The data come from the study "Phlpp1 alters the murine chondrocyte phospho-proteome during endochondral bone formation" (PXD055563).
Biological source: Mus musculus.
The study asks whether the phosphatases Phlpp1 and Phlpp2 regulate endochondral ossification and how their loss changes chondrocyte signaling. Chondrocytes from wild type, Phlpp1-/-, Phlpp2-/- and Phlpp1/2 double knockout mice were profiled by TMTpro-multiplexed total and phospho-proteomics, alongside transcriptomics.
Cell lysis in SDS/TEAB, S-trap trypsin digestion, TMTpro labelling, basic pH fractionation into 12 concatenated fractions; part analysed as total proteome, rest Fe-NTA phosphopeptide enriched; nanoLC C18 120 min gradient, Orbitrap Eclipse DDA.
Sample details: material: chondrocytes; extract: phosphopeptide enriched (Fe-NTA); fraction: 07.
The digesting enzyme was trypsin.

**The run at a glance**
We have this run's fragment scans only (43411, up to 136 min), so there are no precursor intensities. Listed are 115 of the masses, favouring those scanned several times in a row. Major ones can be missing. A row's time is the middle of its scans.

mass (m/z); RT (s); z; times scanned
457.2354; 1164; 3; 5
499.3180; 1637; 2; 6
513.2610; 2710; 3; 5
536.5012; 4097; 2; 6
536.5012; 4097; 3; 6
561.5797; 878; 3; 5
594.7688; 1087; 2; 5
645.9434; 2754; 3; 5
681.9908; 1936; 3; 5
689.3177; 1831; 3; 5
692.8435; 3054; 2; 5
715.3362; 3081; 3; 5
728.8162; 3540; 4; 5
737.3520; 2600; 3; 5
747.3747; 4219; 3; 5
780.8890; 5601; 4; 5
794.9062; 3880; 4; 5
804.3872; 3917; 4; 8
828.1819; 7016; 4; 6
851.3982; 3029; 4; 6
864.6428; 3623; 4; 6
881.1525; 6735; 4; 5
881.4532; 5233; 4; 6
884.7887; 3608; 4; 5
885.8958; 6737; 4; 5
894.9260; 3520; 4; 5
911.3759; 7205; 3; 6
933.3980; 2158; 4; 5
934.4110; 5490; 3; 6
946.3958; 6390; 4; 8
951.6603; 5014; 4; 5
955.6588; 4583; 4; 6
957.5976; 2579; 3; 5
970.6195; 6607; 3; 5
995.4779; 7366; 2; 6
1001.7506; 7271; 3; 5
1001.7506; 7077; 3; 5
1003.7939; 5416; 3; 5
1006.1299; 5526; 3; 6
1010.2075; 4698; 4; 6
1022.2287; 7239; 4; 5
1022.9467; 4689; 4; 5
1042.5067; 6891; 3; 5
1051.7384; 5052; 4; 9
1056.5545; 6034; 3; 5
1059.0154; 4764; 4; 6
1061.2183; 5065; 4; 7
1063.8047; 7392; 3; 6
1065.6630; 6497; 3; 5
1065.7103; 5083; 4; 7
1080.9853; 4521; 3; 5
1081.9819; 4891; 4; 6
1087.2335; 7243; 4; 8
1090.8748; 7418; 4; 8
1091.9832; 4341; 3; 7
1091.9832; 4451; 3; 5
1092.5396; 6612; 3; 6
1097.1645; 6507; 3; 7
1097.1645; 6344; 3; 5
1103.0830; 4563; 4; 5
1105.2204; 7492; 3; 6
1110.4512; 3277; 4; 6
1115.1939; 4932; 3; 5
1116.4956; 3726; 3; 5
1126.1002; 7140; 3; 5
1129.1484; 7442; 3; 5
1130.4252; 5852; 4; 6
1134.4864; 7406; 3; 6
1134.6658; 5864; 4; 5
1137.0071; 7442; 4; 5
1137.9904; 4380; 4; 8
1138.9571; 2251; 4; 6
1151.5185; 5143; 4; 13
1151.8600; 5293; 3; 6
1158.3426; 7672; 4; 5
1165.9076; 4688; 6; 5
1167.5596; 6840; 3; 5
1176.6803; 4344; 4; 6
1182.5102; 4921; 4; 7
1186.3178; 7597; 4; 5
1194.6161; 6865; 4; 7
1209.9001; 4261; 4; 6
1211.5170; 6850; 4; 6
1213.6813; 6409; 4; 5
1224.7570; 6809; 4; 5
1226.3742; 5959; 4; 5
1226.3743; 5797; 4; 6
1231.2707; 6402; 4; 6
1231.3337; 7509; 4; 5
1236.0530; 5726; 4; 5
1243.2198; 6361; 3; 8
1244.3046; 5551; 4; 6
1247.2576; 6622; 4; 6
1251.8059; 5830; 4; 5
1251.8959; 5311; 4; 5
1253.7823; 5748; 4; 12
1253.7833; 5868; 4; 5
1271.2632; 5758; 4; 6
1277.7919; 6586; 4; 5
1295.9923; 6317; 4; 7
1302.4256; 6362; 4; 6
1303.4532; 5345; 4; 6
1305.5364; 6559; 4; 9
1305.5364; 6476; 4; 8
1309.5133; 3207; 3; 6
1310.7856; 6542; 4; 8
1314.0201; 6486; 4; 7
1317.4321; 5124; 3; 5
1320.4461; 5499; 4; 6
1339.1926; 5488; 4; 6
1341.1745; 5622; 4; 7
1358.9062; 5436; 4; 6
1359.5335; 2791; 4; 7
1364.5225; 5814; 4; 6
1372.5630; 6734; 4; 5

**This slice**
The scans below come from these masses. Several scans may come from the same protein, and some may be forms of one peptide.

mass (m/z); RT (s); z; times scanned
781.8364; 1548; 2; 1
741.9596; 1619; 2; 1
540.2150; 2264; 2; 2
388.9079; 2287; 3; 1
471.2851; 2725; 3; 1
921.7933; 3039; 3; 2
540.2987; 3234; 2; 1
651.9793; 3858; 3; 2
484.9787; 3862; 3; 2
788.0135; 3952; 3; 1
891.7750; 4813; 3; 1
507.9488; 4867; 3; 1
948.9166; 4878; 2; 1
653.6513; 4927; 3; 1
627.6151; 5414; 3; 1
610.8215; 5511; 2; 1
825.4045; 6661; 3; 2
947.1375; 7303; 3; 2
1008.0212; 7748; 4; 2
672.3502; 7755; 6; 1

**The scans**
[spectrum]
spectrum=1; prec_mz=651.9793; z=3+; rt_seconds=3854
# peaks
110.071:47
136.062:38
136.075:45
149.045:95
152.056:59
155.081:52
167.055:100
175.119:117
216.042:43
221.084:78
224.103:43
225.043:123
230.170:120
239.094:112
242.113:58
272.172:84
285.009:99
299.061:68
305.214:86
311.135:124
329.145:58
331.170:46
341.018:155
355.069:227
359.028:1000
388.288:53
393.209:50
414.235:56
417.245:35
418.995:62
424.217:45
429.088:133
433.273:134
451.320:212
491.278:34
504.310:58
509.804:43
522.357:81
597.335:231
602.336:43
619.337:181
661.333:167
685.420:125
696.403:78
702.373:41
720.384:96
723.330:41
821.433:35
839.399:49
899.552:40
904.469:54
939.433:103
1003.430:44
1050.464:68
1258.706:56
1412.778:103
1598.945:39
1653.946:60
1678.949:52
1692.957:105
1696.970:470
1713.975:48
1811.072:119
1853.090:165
Peak assignments: y1 = 175.119, y3 = 417.245, y5 = 661.333, y5^2 = 331.170, y7 = 1003.430, b1 = 433.273, b2 = 504.310, b3 = 619.337, b4 = 720.384, b5 = 821.433, y5-64 = 597.335, y6-64 = 696.403, y7-64 = 939.433, b4-18 = 702.373, imm(Y) = 136.075, imm(Y(ph)) = 216.042, intact tag = 305.214
Peptide call: [TMTpro]-QADTTQY[Phospho]VPM[Oxidation]LER with an M+2 precursor, 90%
Source protein: Platelet-derived growth factor receptor alpha (Pdgfra, P26618)

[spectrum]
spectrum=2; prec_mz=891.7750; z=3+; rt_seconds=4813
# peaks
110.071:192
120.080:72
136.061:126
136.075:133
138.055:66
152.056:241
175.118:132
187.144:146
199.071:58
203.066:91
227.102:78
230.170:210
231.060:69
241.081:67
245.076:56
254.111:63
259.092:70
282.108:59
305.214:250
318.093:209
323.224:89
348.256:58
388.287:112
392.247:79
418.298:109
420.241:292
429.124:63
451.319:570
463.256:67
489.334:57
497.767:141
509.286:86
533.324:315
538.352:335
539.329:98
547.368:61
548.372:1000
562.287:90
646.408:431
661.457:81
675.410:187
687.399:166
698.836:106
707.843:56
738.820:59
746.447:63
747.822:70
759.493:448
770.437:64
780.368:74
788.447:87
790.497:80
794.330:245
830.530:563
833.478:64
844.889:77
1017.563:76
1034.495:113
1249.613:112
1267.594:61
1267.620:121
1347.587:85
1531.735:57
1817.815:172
Peak assignments: y1 = 451.319, y2 = 538.352, y3 = 675.410, y4 = 746.447, y5 = 833.478, y7 = 1017.563, y7^2 = 509.286, b1 = 420.241, b2 = 533.324, b3 = 646.408, b4 = 759.493, b5 = 830.530, a1 = 392.247, imm(H) = 110.071, intact tag = 305.214
Peptide call: [TMTpro]-DIILAPESC[Carbamidomethyl]EGS[Phospho]PSSAHSK[TMTpro], 65% / [TMTpro]-DIILAPES[Phospho]C[Carbamidomethyl]EGSPSSAHSK[TMTpro], 30%
Source protein: Lethal(2) giant larvae protein homolog 1 (Llgl1, Q80Y17)

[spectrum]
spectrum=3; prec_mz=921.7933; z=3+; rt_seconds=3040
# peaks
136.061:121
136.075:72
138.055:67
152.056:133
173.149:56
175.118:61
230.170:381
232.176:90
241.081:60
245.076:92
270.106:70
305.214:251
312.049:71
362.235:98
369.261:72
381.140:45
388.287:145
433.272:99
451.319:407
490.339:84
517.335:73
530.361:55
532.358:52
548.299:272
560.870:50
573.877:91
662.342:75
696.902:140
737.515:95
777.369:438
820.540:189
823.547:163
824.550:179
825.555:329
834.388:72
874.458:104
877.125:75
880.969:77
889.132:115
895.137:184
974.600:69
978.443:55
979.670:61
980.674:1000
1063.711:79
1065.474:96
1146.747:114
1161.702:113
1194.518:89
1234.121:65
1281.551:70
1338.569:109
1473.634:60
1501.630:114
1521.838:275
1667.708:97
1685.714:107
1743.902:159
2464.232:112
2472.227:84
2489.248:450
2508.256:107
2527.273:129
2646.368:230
Peak assignments: y1 = 451.319, y3 = 980.674, b1 = 362.235, b2 = 433.272, b3 = 548.299, b4 = 662.342, b5 = 777.369, b6 = 834.388, b8 = 978.443, b9 = 1065.474, b10 = 1194.518, b11 = 1281.551, b12 = 1338.569, b13 = 1501.630, y4-98 = 1063.711, y4-98^2 = 532.358, b15-98 = 1685.714, a13 = 1473.634, parent-98^3 = 889.132, imm(Y) = 136.075, intact tag = 305.214
Peptide call: [TMTpro]-GADNDGSGSESGYTT[Phospho]PK[TMTpro]K[TMTpro], 99%
Source protein: FMR1-interacting protein NUFIP2 (Nufip2, Q5F2E7)

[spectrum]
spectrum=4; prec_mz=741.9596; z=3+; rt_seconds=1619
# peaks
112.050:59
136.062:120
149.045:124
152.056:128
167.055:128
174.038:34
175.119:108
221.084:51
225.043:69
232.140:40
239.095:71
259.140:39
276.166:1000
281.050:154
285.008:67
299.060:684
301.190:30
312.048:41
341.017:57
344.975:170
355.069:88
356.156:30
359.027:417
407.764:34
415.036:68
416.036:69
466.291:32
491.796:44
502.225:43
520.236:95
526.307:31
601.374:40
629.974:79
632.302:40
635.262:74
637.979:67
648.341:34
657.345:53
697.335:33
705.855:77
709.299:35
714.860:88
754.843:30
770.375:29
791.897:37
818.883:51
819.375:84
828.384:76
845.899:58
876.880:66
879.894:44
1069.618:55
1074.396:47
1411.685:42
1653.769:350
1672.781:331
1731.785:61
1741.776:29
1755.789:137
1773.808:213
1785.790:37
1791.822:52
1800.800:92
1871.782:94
Peak assignments: y1 = 175.119, y2 = 276.166, y4 = 520.236, y5 = 635.262, y2-17 = 259.140, y4-18 = 502.225, b3-98 = 601.374, b3-98^2 = 301.190, parent-98^3 = 709.299
Peptide call: [TMTpro]-RAS[Phospho]VRGS[Phospho]S[Phospho]EDDEDTR, 75% / anything else, 25%
Source protein: LEM domain-containing protein 2 (Lemd2, Q6DVA0), if the peptide is right

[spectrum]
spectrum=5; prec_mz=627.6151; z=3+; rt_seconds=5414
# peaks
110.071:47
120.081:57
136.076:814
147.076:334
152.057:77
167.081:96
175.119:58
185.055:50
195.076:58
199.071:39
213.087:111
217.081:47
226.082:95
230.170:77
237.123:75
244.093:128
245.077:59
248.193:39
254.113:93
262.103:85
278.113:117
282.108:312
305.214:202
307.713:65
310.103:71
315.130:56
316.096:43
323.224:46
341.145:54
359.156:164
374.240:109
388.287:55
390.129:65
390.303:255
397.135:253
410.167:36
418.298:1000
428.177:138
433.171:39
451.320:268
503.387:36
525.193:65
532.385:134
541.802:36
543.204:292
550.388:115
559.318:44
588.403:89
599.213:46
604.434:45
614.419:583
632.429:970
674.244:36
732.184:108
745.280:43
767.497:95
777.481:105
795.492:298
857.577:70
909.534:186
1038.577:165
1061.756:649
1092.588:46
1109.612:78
Peak assignments: y1 = 147.076, y2 = 262.103, y3 = 359.156, b1 = 418.298, b3 = 632.429, b4 = 795.492, b5 = 909.534, b6 = 1038.577, b7 = 1109.612, y2-18 = 244.093, y2-17 = 245.077, y3-18 = 341.145, y4-98 = 428.177, y5-98 = 543.204, y6-98 = 674.244, y7-98 = 745.280, b3-18 = 614.419, b4-18 = 777.481, b7-17 = 1092.588, a1 = 390.303, a2 = 503.387, a3 = 604.434, a4 = 767.497, PD internal = 213.087, YN internal = 278.113, NEA internal = 315.130, imm(Y) = 136.076, intact tag = 305.214
Peptide call: [TMTpro]-IITYNEAMDS[Phospho]PDQ, 99%
Source protein: FMR1-interacting protein NUFIP2 (Nufip2, Q5F2E7)

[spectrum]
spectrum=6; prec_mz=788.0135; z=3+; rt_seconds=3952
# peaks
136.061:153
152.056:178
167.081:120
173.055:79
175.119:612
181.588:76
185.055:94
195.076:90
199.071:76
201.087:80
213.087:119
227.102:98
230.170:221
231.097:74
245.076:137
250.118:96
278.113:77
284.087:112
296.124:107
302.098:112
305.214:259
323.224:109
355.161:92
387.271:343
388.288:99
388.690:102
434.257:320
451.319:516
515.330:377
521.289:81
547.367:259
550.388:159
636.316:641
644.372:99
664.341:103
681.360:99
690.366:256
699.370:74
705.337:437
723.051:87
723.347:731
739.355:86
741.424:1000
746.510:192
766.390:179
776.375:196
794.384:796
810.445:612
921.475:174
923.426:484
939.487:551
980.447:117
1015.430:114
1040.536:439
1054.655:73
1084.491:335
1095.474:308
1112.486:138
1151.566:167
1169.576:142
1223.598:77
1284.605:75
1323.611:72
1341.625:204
Peak assignments: y1 = 175.119, y3 = 387.271, y4 = 515.330, y5 = 644.372, y6 = 741.424, b1 = 434.257, b2 = 521.289, b3 = 636.316, b4 = 723.347, b5 = 794.384, b6 = 923.426, b7 = 980.447, b8 = 1095.474, y7-98 = 810.445, y8-98 = 939.487, y9-98 = 1040.536, y10-98 = 1169.576, y11-98 = 1284.605, y12-98 = 1341.625, b4-18 = 705.337, b5-18 = 776.375, a5 = 766.390, GD internal = 173.055, AE internal = 201.087, ET-18 internal = 213.087, PE internal = 227.102, ET internal = 231.097, DE internal = 245.076, EGD-18 internal = 284.087, EGD internal = 302.098, PEQ internal = 355.161, intact tag = 305.214
Peptide call: [TMTpro]-ESDSAEGDETES[Phospho]PEQLVR, 99%
Source protein: DENN domain-containing protein 1A (Dennd1a, Q8K382)

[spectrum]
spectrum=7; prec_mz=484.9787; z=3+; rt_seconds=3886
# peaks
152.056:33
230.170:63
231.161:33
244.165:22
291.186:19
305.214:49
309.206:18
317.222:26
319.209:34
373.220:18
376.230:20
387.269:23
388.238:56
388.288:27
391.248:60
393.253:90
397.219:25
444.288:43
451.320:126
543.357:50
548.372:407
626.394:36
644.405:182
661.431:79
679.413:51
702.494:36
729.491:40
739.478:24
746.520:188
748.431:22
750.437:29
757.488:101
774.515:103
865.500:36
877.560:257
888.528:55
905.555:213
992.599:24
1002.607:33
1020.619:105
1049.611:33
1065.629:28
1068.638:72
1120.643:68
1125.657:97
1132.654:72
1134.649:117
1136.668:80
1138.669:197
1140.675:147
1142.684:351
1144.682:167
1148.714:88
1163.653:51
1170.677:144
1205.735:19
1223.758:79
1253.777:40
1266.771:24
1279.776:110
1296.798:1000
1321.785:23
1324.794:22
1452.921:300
Peak assignments: y1 = 451.320, y2 = 548.372, y3 = 679.413, b1^2 = 231.161, b3 = 661.431, b4 = 774.515, b5 = 905.555, b6 = 1002.607, y4-17^2 = 388.238, b2-17 = 543.357, b3-17 = 644.405, b4-17 = 757.488, b5-17 = 888.528, a4 = 746.520, a5 = 877.560, parent = 1452.921, intact tag = 305.214
Peptide call: [TMTpro]-RVTIMPK[TMTpro], 99%
Source protein: Histone H3.3 (H3-3a, P84244) (or a close relative)

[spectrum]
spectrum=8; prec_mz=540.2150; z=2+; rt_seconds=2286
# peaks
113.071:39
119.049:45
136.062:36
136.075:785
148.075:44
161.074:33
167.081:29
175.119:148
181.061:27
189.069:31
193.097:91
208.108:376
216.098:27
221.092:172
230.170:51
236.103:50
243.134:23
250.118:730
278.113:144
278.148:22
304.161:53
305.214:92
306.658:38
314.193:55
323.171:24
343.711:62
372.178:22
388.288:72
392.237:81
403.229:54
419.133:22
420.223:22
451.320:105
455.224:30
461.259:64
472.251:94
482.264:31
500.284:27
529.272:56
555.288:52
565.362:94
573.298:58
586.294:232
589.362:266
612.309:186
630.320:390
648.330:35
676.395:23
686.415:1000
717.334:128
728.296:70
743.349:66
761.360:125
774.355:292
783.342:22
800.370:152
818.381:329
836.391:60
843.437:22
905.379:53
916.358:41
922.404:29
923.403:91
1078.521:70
Peak assignments: -
Peptide call: no reliable match

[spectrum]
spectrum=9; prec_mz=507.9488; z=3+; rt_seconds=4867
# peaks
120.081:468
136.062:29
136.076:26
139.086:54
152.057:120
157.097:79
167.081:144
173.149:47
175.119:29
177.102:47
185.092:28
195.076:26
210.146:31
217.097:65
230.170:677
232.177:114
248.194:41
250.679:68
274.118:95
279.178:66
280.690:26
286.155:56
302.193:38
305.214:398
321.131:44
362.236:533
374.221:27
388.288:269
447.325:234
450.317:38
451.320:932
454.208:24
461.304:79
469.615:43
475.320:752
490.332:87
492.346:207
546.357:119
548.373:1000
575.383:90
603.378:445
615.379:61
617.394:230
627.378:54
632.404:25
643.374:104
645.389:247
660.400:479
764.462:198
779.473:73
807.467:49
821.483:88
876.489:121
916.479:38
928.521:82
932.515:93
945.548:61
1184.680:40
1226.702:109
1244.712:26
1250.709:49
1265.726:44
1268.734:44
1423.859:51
Peak assignments: y1 = 451.320, y2 = 548.373, b1 = 362.236, b2 = 475.320, b3 = 603.378, b4 = 660.400, b5 = 807.467, y3-98 = 617.394, y4-98 = 764.462, y5-98 = 821.483, b4-17 = 643.374, b6-98 = 876.489, a2 = 447.325, a3 = 575.383, a4 = 632.404, a5 = 779.473, imm(F) = 120.081, intact tag = 305.214
Peptide call: [TMTpro]-GLQGFS[Phospho]PK[TMTpro], 99%
Source protein: Kinesin-like protein KIF15 (Kif15, Q6P9L6)

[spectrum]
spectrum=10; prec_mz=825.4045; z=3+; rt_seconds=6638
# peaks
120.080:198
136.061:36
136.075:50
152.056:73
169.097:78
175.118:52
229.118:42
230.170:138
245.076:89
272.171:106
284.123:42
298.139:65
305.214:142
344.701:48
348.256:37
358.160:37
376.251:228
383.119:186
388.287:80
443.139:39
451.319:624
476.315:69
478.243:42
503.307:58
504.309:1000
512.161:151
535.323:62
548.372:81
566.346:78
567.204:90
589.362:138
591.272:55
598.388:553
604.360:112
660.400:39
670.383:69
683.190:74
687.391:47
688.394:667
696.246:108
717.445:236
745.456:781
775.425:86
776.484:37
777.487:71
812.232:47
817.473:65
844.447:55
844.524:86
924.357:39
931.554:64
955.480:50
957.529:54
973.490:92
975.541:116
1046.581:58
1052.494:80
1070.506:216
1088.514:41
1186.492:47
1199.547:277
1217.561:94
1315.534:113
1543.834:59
Peak assignments: y1 = 451.319, y2 = 598.388, y3 = 745.456, y4 = 844.524, y5 = 931.554, y6 = 1046.581, b1 = 376.251, b2 = 504.309, b4 = 688.394, b5 = 775.425, b8 = 1186.492, b9 = 1315.534, b4-18 = 670.383, b6-98 = 844.447, b7-98 = 973.490, b8-98 = 1088.514, b9-98 = 1217.561, a1 = 348.256, a2 = 476.315, a4 = 660.400, LD internal = 229.118, ED internal = 245.076, DEL internal = 358.160, PSSS[Phospho]ED internal = 683.190, imm(F) = 120.080, intact tag = 305.214
Peptide call: [TMTpro]-AQPSSS[Phospho]EDELDSVFFK[TMTpro], 98%
Source protein: Rho GTPase-activating protein 21 (Arhgap21, Q6DFV3)

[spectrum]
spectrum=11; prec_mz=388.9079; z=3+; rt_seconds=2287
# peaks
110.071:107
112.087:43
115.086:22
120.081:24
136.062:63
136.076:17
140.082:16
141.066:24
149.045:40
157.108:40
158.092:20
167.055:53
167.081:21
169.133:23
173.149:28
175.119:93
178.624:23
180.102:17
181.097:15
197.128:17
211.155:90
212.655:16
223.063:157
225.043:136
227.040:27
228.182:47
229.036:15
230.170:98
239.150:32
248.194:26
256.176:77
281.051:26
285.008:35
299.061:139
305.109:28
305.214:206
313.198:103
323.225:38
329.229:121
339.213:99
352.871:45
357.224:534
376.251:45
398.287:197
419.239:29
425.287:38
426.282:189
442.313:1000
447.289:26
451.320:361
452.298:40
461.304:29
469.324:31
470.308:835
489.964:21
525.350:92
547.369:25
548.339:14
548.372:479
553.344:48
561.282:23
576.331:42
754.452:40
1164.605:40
Peak assignments: y1 = 451.320, y2 = 548.372, b2 = 256.176, b3 = 357.224, b4 = 470.308, b2-17 = 239.150, b2-17^2 = 120.081, b3-18 = 339.213, b4-18 = 452.298, b5-64 = 553.344, a2 = 228.182, a3 = 329.229, a4 = 442.313, imm(R-17) = 112.087, intact tag = 305.214
Peptide call: RVTIM[Oxidation]PK[TMTpro], 99%
Source protein: Histone H3.3 (H3-3a, P84244) (or a close relative)

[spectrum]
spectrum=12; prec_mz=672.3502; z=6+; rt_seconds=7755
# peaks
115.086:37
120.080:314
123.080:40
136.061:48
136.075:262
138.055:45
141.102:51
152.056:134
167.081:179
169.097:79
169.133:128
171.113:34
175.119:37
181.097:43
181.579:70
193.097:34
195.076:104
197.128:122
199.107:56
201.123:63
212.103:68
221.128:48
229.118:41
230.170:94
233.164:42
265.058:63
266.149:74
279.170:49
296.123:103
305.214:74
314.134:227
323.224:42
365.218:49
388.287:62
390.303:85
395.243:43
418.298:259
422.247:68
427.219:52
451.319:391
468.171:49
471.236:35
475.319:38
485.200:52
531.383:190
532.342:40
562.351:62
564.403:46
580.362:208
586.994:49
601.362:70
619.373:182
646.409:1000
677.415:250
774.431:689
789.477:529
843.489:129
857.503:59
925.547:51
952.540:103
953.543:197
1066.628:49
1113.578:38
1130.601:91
Peak assignments: y1 = 451.319, y2 = 580.362, y3 = 677.415, y5^2 = 471.236, b1 = 418.298, b2 = 531.383, b3 = 646.409, b5 = 857.503, b8 = 1130.601, y2-18 = 562.351, y5-98 = 843.489, y5-98^2 = 422.247, b8-17 = 1113.578, a1 = 390.303, PAP internal = 266.149, PTD-18 internal = 296.123, PTD internal = 314.134, PAPV internal = 365.218, PTDL internal = 427.219, PNSGE internal = 485.200, imm(F) = 120.080, intact tag = 305.214
Peptide call: [TMTpro]-ILDPNSGEPAPVLSSPTPTDLSTFLSFPS[Phospho]PEK[TMTpro], 90%
Source protein: Ran GTPase-activating protein 1 (Rangap1, P46061)

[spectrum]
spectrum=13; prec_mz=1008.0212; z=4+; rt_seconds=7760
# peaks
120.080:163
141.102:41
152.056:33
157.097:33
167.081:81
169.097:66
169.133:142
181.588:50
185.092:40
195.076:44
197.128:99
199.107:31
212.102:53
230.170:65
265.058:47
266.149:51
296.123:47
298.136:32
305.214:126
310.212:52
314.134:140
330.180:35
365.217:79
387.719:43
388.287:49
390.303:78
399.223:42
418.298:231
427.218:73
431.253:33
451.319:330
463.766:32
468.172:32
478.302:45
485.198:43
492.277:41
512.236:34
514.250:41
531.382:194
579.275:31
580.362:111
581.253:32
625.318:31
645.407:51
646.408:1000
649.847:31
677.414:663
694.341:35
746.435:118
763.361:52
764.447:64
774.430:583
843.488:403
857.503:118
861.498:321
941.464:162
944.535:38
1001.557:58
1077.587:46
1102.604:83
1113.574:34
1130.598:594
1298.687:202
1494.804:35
Same neutral mass as scan 12, at another charge and at about the same time. The peaks in common include that scan's b1, b2, b3, b5, b8, y1, y2 and y3.
Peak assignments: y1 = 451.319, y2 = 580.362, y3 = 677.414, y5 = 941.464, b1 = 418.298, b2 = 531.382, b3 = 646.408, b5 = 857.503, b6 = 944.535, b7 = 1001.557, b8 = 1130.598, b10 = 1298.687, b12 = 1494.804, y4-98 = 746.435, y5-98 = 843.488, y7-98 = 1077.587, y7-18^2 = 579.275, b8-17 = 1113.574, a1 = 390.303, a8 = 1102.604, PA-28 internal = 141.102, SP-28 internal = 157.097, SP-18 internal = 167.081, PA internal = 169.097, PV-28 internal = 169.133, SP internal = 185.092, PV internal = 197.128, PT internal = 199.107, PN internal = 212.102, PS[Phospho] internal = 265.058, PAP internal = 266.149, PTD-18 internal = 296.123, PVL internal = 310.212, PTD internal = 314.134, PAPV internal = 365.217, PTDL internal = 427.218, PAPVL internal = 478.302, PNSGE internal = 485.198, PTPTD internal = 512.236, PTDLS internal = 514.250, PTPTDL internal = 625.318, imm(F) = 120.080, intact tag = 305.214
Peptide call: [TMTpro]-ILDPNSGEPAPVLSSPTPTDLSTFLSFPS[Phospho]PEK[TMTpro], 55% / [TMTpro]-ILDPNSGEPAPVLSSPTPTDLSTFLS[Phospho]FPSPEK[TMTpro], 25% / anything else, 20%
Source protein: Ran GTPase-activating protein 1 (Rangap1, P46061), if the peptide is right

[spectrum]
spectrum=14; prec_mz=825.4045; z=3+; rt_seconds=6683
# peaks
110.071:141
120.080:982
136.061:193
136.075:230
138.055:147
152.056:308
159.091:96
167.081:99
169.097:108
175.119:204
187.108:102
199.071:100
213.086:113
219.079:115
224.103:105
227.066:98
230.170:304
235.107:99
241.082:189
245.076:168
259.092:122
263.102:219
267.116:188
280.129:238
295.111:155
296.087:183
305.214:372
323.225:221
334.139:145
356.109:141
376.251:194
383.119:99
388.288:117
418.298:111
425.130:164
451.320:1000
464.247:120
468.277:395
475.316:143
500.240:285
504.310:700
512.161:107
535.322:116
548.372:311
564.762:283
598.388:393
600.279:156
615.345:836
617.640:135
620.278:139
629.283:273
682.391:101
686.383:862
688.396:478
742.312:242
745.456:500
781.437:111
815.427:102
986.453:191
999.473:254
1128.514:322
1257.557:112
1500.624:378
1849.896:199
Peak assignments: y1 = 451.320, y2 = 598.388, y3 = 745.456, b1 = 376.251, b2 = 504.310, b4 = 688.396, imm(F) = 120.080, intact tag = 305.214
Peptide call: [TMTpro]-AQPSS[Phospho]SEDELDSVFFK[TMTpro], 40% / [TMTpro]-AQPSSS[Phospho]EDELDSVFFK[TMTpro], 30% / [TMTpro]-AQPSSSEDELDS[Phospho]VFFK[TMTpro], 15% / anything else, 15%
Source protein: Rho GTPase-activating protein 21 (Arhgap21, Q6DFV3)

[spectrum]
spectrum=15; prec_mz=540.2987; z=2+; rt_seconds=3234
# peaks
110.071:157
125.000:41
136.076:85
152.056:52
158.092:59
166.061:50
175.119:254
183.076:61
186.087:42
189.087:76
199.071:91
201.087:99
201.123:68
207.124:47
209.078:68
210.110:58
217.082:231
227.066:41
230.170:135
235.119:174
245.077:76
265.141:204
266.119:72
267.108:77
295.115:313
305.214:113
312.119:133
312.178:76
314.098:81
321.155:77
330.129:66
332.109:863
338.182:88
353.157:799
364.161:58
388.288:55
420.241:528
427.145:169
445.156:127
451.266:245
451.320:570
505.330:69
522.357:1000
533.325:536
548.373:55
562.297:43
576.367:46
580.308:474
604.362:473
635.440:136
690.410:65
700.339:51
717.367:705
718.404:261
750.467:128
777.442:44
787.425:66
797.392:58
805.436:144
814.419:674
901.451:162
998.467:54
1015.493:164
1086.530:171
Peak assignments: y1 = 451.320, y2 = 522.357, y3 = 635.440, y4 = 750.467, b2 = 201.087, b3 = 330.129, b4 = 445.156, y2-17 = 505.330, b2-18 = 183.076, b3-18 = 312.119, b4-18 = 427.145, SED-18 internal = 314.098, SED internal = 332.109, intact tag = 305.214
Peptide call: [Acetyl]-ASEDIAK[TMTpro], 99%
Source protein: Ran GTPase-activating protein 1 (Rangap1, P46061)
Likely interfering peptide: [TMTpro]-DIANSPHELYR, 3+, precursor 540.29. Ions: y1 = 175.119, y2 = 338.182, y3 = 451.266, b2 = 533.325, y4 = 580.308, b3 = 604.362, y5 = 717.367, b4 = 718.404, b5 = 805.436, y6 = 814.419, y7 = 901.451, y8 = 1015.493, y9 = 1086.530

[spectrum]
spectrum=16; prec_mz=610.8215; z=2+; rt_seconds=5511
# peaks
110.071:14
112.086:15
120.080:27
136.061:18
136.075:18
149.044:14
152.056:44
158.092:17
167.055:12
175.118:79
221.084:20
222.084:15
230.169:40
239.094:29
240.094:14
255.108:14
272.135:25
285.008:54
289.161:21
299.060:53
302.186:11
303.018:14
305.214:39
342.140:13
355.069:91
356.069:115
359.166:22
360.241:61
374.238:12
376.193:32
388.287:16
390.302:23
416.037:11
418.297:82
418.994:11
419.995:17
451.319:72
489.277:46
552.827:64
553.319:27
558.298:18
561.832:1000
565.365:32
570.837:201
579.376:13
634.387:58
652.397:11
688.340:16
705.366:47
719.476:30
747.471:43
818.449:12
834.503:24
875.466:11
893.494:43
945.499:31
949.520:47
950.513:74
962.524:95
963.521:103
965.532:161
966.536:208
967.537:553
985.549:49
Peak assignments: y1 = 175.118, y2 = 289.161, y3 = 376.193, y4 = 489.277, b1 = 418.297, b2 = 565.365, y1-17 = 158.092, y2-17 = 272.135, y3-17 = 359.166, y5-98 = 558.298, y6-98 = 705.366, b3-98 = 634.387, b4-98 = 747.471, b5-98 = 834.503, a1 = 390.302, parent-98^2 = 561.832, imm(R-17) = 112.086, imm(F) = 120.080, intact tag = 305.214
Peptide call: [TMTpro]-LFS[Phospho]ISNR, 99%
Source protein: G-protein coupled receptor 161 (Gpr161, B2RPY5)

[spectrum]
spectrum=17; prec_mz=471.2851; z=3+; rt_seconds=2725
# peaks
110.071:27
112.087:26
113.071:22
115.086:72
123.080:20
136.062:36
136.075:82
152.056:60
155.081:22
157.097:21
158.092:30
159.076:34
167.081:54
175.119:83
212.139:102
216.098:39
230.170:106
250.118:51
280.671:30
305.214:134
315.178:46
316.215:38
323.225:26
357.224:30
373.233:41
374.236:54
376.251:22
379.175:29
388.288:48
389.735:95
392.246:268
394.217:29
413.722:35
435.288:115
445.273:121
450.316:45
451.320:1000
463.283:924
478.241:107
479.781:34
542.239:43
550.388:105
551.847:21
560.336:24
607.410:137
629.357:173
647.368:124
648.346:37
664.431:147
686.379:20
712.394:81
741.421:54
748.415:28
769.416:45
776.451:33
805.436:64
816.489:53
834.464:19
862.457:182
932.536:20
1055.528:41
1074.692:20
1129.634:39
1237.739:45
Peak assignments: y1 = 451.320, y2 = 550.388, y3 = 607.410, y4 = 664.431, b1 = 392.246, b2 = 463.283, b3 = 560.336, b4 = 647.368, b5 = 748.415, b6 = 805.436, b7 = 862.457, y5-18^2 = 374.236, y7-17 = 932.536, b2-18 = 445.273, b4-18 = 629.357, a2 = 435.288, a7 = 834.464, GV internal = 157.097, TG internal = 159.076, TGG internal = 216.098, intact tag = 305.214
Peptide call: [TMTpro]-SAPSTGGVK[TMTpro], 99%
Source protein: Histone H3.3 (H3-3a, P84244) (or a close relative)

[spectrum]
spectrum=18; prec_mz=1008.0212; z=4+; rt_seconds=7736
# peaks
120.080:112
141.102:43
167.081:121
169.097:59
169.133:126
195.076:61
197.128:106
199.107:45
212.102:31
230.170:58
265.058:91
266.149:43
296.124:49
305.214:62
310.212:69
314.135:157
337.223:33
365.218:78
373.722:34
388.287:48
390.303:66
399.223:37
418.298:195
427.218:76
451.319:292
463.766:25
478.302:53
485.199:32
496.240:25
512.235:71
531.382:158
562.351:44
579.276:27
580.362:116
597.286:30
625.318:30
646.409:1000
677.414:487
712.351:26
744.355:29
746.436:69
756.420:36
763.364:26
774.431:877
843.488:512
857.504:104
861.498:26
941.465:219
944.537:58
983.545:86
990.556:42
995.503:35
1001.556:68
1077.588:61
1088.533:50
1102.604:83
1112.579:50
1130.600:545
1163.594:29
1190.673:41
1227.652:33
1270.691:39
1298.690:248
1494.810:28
Same neutral mass as scan 12, at another charge and at about the same time. Shared peaks include that scan's b1, b2, b3, b5, b8, y1, y2 and y3.
Peak assignments: y1 = 451.319, y2 = 580.362, y3 = 677.414, y5 = 941.465, y6 = 1088.533, b1 = 418.298, b2 = 531.382, b3 = 646.409, b5 = 857.504, b6 = 944.537, b7 = 1001.556, b8 = 1130.600, b9 = 1227.652, b10 = 1298.690, b12 = 1494.810, y2-18 = 562.351, y4-98 = 746.436, y4-98^2 = 373.722, y5-98 = 843.488, y6-98 = 990.556, y7-98 = 1077.588, y7-18^2 = 579.276, y8-98 = 1190.673, b8-18 = 1112.579, a1 = 390.303, a8 = 1102.604, a10 = 1270.691, PA-28 internal = 141.102, PA internal = 169.097, PV-28 internal = 169.133, PV internal = 197.128, PT internal = 199.107, PN internal = 212.102, PS[Phospho] internal = 265.058, PAP internal = 266.149, PTD-18 internal = 296.124, PVL internal = 310.212, PTD internal = 314.135, PAPV internal = 365.218, PTDL internal = 427.218, PAPVL internal = 478.302, PNSGE internal = 485.199, PTPTD internal = 512.235, PTPTDL internal = 625.318, imm(F) = 120.080, intact tag = 305.214
Peptide call: [TMTpro]-ILDPNSGEPAPVLSSPTPTDLSTFLSFPS[Phospho]PEK[TMTpro], 99%
Source protein: Ran GTPase-activating protein 1 (Rangap1, P46061)

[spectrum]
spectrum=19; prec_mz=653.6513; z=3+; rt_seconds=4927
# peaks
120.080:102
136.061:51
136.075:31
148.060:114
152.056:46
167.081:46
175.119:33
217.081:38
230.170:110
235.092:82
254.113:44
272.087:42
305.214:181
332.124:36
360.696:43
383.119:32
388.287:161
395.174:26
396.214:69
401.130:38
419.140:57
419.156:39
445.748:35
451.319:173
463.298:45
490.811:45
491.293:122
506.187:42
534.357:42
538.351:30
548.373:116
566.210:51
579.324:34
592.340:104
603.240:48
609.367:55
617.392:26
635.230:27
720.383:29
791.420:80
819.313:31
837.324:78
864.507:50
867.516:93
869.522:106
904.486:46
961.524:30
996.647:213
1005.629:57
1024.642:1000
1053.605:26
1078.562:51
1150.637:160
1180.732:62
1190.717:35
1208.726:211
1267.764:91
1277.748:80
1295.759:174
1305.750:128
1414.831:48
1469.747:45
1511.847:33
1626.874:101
Peak assignments: y1 = 148.060, y2 = 235.092, b1 = 491.293, b2 = 592.340, b3 = 1024.642, b5 = 1208.726, b6 = 1295.759, y2-18 = 217.081, y4-98 = 419.140, y5-98 = 566.210, y8-98 = 837.324, b5-18 = 1190.717, b6-18 = 1277.748, b8-98 = 1511.847, b9-98 = 1626.874, a1 = 463.298, a3 = 996.647, a5 = 1180.732, a6 = 1267.764, TK[TMTpro] internal = 534.357, K[TMTpro]PS internal = 617.392, imm(F) = 120.080, intact tag = 305.214
Peptide call: [TMTpro]-WTK[TMTpro]PSSFS[Phospho]DSE, 90% / [TMTpro]-WTK[TMTpro]PSS[Phospho]FSDSE, 5%
Source protein: LEM domain-containing protein 2 (Lemd2, Q6DVA0)

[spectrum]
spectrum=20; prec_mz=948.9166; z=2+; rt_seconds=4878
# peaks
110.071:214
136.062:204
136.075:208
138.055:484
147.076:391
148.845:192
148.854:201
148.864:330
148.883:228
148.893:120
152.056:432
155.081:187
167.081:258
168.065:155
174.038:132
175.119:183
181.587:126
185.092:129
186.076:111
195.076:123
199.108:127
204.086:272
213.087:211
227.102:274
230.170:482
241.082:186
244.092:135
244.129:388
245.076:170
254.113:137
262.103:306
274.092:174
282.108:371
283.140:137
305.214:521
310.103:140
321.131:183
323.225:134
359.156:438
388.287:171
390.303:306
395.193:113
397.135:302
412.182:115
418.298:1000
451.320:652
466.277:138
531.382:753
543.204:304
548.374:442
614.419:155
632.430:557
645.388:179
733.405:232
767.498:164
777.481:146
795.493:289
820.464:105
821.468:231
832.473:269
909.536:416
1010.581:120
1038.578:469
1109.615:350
Compared with scan 5, the neutral mass is about 16.00 Da heavier. Recurring here: that scan's b3, b4, b5, b6, b7, y1, y2 and y3.
Peak assignments: y1 = 147.076, y2 = 262.103, y3 = 359.156, b1 = 418.298, b2 = 531.382, b3 = 632.430, b4 = 795.493, b5 = 909.536, b6 = 1038.578, b7 = 1109.615, y2-18 = 244.092, y2-17 = 245.076, y5-98 = 543.204, b3-18 = 614.419, b4-18 = 777.481, a1 = 390.303, a4 = 767.498, a6 = 1010.581, imm(Y) = 136.075, intact tag = 305.214
Peptide call: [TMTpro]-IITYNEAM[Oxidation]DS[Phospho]PDQ, 99%
Source protein: FMR1-interacting protein NUFIP2 (Nufip2, Q5F2E7)

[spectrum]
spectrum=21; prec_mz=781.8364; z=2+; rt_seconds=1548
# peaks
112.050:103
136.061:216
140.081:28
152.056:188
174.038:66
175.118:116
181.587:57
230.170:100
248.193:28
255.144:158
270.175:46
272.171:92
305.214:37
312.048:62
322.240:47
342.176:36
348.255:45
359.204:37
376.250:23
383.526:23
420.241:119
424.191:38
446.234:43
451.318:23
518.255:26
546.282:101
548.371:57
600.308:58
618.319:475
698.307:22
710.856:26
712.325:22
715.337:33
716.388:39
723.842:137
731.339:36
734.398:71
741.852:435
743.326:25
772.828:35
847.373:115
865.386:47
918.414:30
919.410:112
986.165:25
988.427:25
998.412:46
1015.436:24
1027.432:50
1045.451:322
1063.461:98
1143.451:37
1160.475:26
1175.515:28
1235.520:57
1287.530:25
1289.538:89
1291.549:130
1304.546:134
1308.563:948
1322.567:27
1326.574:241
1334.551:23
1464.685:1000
Peak assignments: y1 = 175.118, y2 = 272.171, y3 = 359.204, y4 = 446.234, y6 = 618.319, y9 = 919.410, b1 = 420.241, y2-17 = 255.144, y3-17 = 342.176, y6-18 = 600.308, y7-18 = 715.337, y10-98 = 988.427, y11-98 = 1045.451, b3-98 = 546.282, b6-98 = 847.373, b7-98 = 918.414, parent-18^2 = 772.828, intact tag = 305.214
Peptide call: [TMTpro]-DGS[Phospho]GEDATSSPR, 99%
Source protein: Transcription factor IIIB 90 kDa subunit (Brf1, Q8CFK2)

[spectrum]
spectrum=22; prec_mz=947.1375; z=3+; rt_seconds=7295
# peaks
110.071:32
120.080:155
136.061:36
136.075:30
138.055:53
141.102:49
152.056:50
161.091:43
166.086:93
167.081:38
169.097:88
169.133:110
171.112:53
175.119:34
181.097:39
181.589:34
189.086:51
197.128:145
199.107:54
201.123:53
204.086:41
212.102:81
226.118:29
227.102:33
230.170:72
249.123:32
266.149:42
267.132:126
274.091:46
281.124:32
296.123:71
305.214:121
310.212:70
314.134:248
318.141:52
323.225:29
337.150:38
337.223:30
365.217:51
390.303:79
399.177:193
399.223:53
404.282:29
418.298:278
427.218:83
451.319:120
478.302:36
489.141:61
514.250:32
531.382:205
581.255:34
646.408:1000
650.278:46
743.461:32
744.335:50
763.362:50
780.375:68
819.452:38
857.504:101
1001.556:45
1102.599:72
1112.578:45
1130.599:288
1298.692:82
Compared with scan 18, the neutral mass is about 1189.67 Da lighter. Shared peaks include that scan's b1, b2, b3, b5, b7, b8 and b10.
Peak assignments: y1 = 166.086, y2 = 267.132, y7 = 780.375, b1 = 418.298, b2 = 531.382, b3 = 646.408, b4 = 743.461, b5 = 857.504, b7 = 1001.556, b8 = 1130.599, b10 = 1298.692, y2-18 = 249.123, a1 = 390.303, a8 = 1102.599, PA-28 internal = 141.102, ST-28 internal = 161.091, PA internal = 169.097, PV-28 internal = 169.133, PT-28 internal = 171.112, PT-18 internal = 181.097, ST internal = 189.086, PV internal = 197.128, PT internal = 199.107, LS internal = 201.123, PN internal = 212.102, EP internal = 227.102, PAP internal = 266.149, PTD-18 internal = 296.123, PVL internal = 310.212, PTD internal = 314.134, PAPV internal = 365.217, PTDL internal = 427.218, PAPVL internal = 478.302, PTDLS internal = 514.250, imm(F) = 120.080, intact tag = 305.214
Peptide call: [TMTpro]-ILDPNSGEPAPVLSS[Phospho]PTPTDLSTF, 55% / [TMTpro]-ILDPNSGEPAPVLSSPT[Phospho]PTDLSTF, 20% / [TMTpro]-ILDPNSGEPAPVLS[Phospho]SPTPTDLSTF, 10%
Source protein: Ran GTPase-activating protein 1 (Rangap1, P46061)

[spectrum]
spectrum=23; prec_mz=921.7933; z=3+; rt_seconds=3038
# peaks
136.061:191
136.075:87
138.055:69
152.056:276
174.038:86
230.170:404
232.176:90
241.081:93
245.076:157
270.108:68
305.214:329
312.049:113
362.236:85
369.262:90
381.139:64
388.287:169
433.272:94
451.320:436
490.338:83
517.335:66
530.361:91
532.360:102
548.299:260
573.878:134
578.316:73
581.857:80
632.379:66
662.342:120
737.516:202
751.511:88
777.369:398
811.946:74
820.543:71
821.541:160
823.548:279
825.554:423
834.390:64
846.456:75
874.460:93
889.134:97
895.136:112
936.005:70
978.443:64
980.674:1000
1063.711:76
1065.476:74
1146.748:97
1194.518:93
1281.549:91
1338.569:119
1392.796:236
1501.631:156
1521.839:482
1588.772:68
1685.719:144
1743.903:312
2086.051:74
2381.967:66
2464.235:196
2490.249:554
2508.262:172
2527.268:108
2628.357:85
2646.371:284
Same precursor as scan 3 and at about the same time. Shared peaks include that scan's b8, b9, b10, b11, b12, b13, y1 and y3.
Peak assignments: y1 = 451.320, y3 = 980.674, b1 = 362.236, b2 = 433.272, b3 = 548.299, b4 = 662.342, b5 = 777.369, b6 = 834.390, b8 = 978.443, b9 = 1065.476, b10 = 1194.518, b11 = 1281.549, b12 = 1338.569, b13 = 1501.631, y4-98 = 1063.711, y4-98^2 = 532.360, b15-98 = 1685.719, parent-98^3 = 889.134, imm(Y) = 136.075, intact tag = 305.214
Peptide call: [TMTpro]-GADNDGSGSESGYTT[Phospho]PK[TMTpro]K[TMTpro], 99%
Source protein: FMR1-interacting protein NUFIP2 (Nufip2, Q5F2E7)

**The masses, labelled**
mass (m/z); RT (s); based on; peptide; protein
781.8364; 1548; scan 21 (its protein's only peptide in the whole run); [TMTpro]-DGS[Phospho]GEDATSSPR; Brf1 (rests on one peptide)
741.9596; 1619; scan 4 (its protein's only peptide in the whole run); [TMTpro]-RAS[Phospho]VRGS[Phospho]S[Phospho]EDDEDTR (uncertain); Lemd2, if the peptide is right (rests on one peptide)
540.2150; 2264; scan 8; unlabelled; -
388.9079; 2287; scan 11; RVTIM[Oxidation]PK[TMTpro]; H3-3a (or a close relative)
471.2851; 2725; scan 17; [TMTpro]-SAPSTGGVK[TMTpro]; H3-3a (or a close relative)
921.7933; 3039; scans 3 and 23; [TMTpro]-GADNDGSGSESGYTT[Phospho]PK[TMTpro]K[TMTpro]; Nufip2
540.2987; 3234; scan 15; [Acetyl]-ASEDIAK[TMTpro]; Rangap1
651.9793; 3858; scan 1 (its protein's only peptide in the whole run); [TMTpro]-QADTTQY[Phospho]VPM[Oxidation]LER with an M+2 precursor; Pdgfra (rests on one peptide)
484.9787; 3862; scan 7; [TMTpro]-RVTIMPK[TMTpro]; H3-3a (or a close relative)
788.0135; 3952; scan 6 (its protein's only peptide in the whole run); [TMTpro]-ESDSAEGDETES[Phospho]PEQLVR; Dennd1a (rests on one peptide)
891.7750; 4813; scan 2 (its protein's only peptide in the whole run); [TMTpro]-DIILAPESC[Carbamidomethyl]EGS[Phospho]PSSAHSK[TMTpro] (site uncertain); Llgl1 (rests on one peptide)
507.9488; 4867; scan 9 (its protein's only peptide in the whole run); [TMTpro]-GLQGFS[Phospho]PK[TMTpro]; Kif15 (rests on one peptide)
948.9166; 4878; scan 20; [TMTpro]-IITYNEAM[Oxidation]DS[Phospho]PDQ; Nufip2
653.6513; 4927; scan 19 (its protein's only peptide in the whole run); [TMTpro]-WTK[TMTpro]PSSFS[Phospho]DSE (site uncertain); Lemd2 (rests on one peptide)
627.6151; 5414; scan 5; [TMTpro]-IITYNEAMDS[Phospho]PDQ; Nufip2
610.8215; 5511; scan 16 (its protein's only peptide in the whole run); [TMTpro]-LFS[Phospho]ISNR; Gpr161 (rests on one peptide)
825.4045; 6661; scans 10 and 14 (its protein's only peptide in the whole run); [TMTpro]-AQPSSS[Phospho]EDELDSVFFK[TMTpro]; Arhgap21 (rests on one peptide)
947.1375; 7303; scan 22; [TMTpro]-ILDPNSGEPAPVLSS[Phospho]PTPTDLSTF (site uncertain); Rangap1
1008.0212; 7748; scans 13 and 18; [TMTpro]-ILDPNSGEPAPVLSSPTPTDLSTFLSFPS[Phospho]PEK[TMTpro]; Rangap1
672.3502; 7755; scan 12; [TMTpro]-ILDPNSGEPAPVLSSPTPTDLSTFLSFPS[Phospho]PEK[TMTpro]; Rangap1

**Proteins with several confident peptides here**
- Scans 3, 5, 20 and 23: 2 peptides of FMR1-interacting protein NUFIP2 (Nufip2, Q5F2E7). These scans cover residues 207-224 and 680-692 of its 692 residues.
- Scans 7, 11 and 17: 2 peptides of Histone H3.3 (H3-3a, P84244). These scans cover residues 29-37 and 117-123 of its 136 residues. Each could also come from a close relative.
- Scans 12, 15, 18 and 22: 3 peptides of Ran GTPase-activating protein 1 (Rangap1, P46061). These scans cover residues 2-8 and 416-447 of its 589 residues. Scan 13 may belong here too.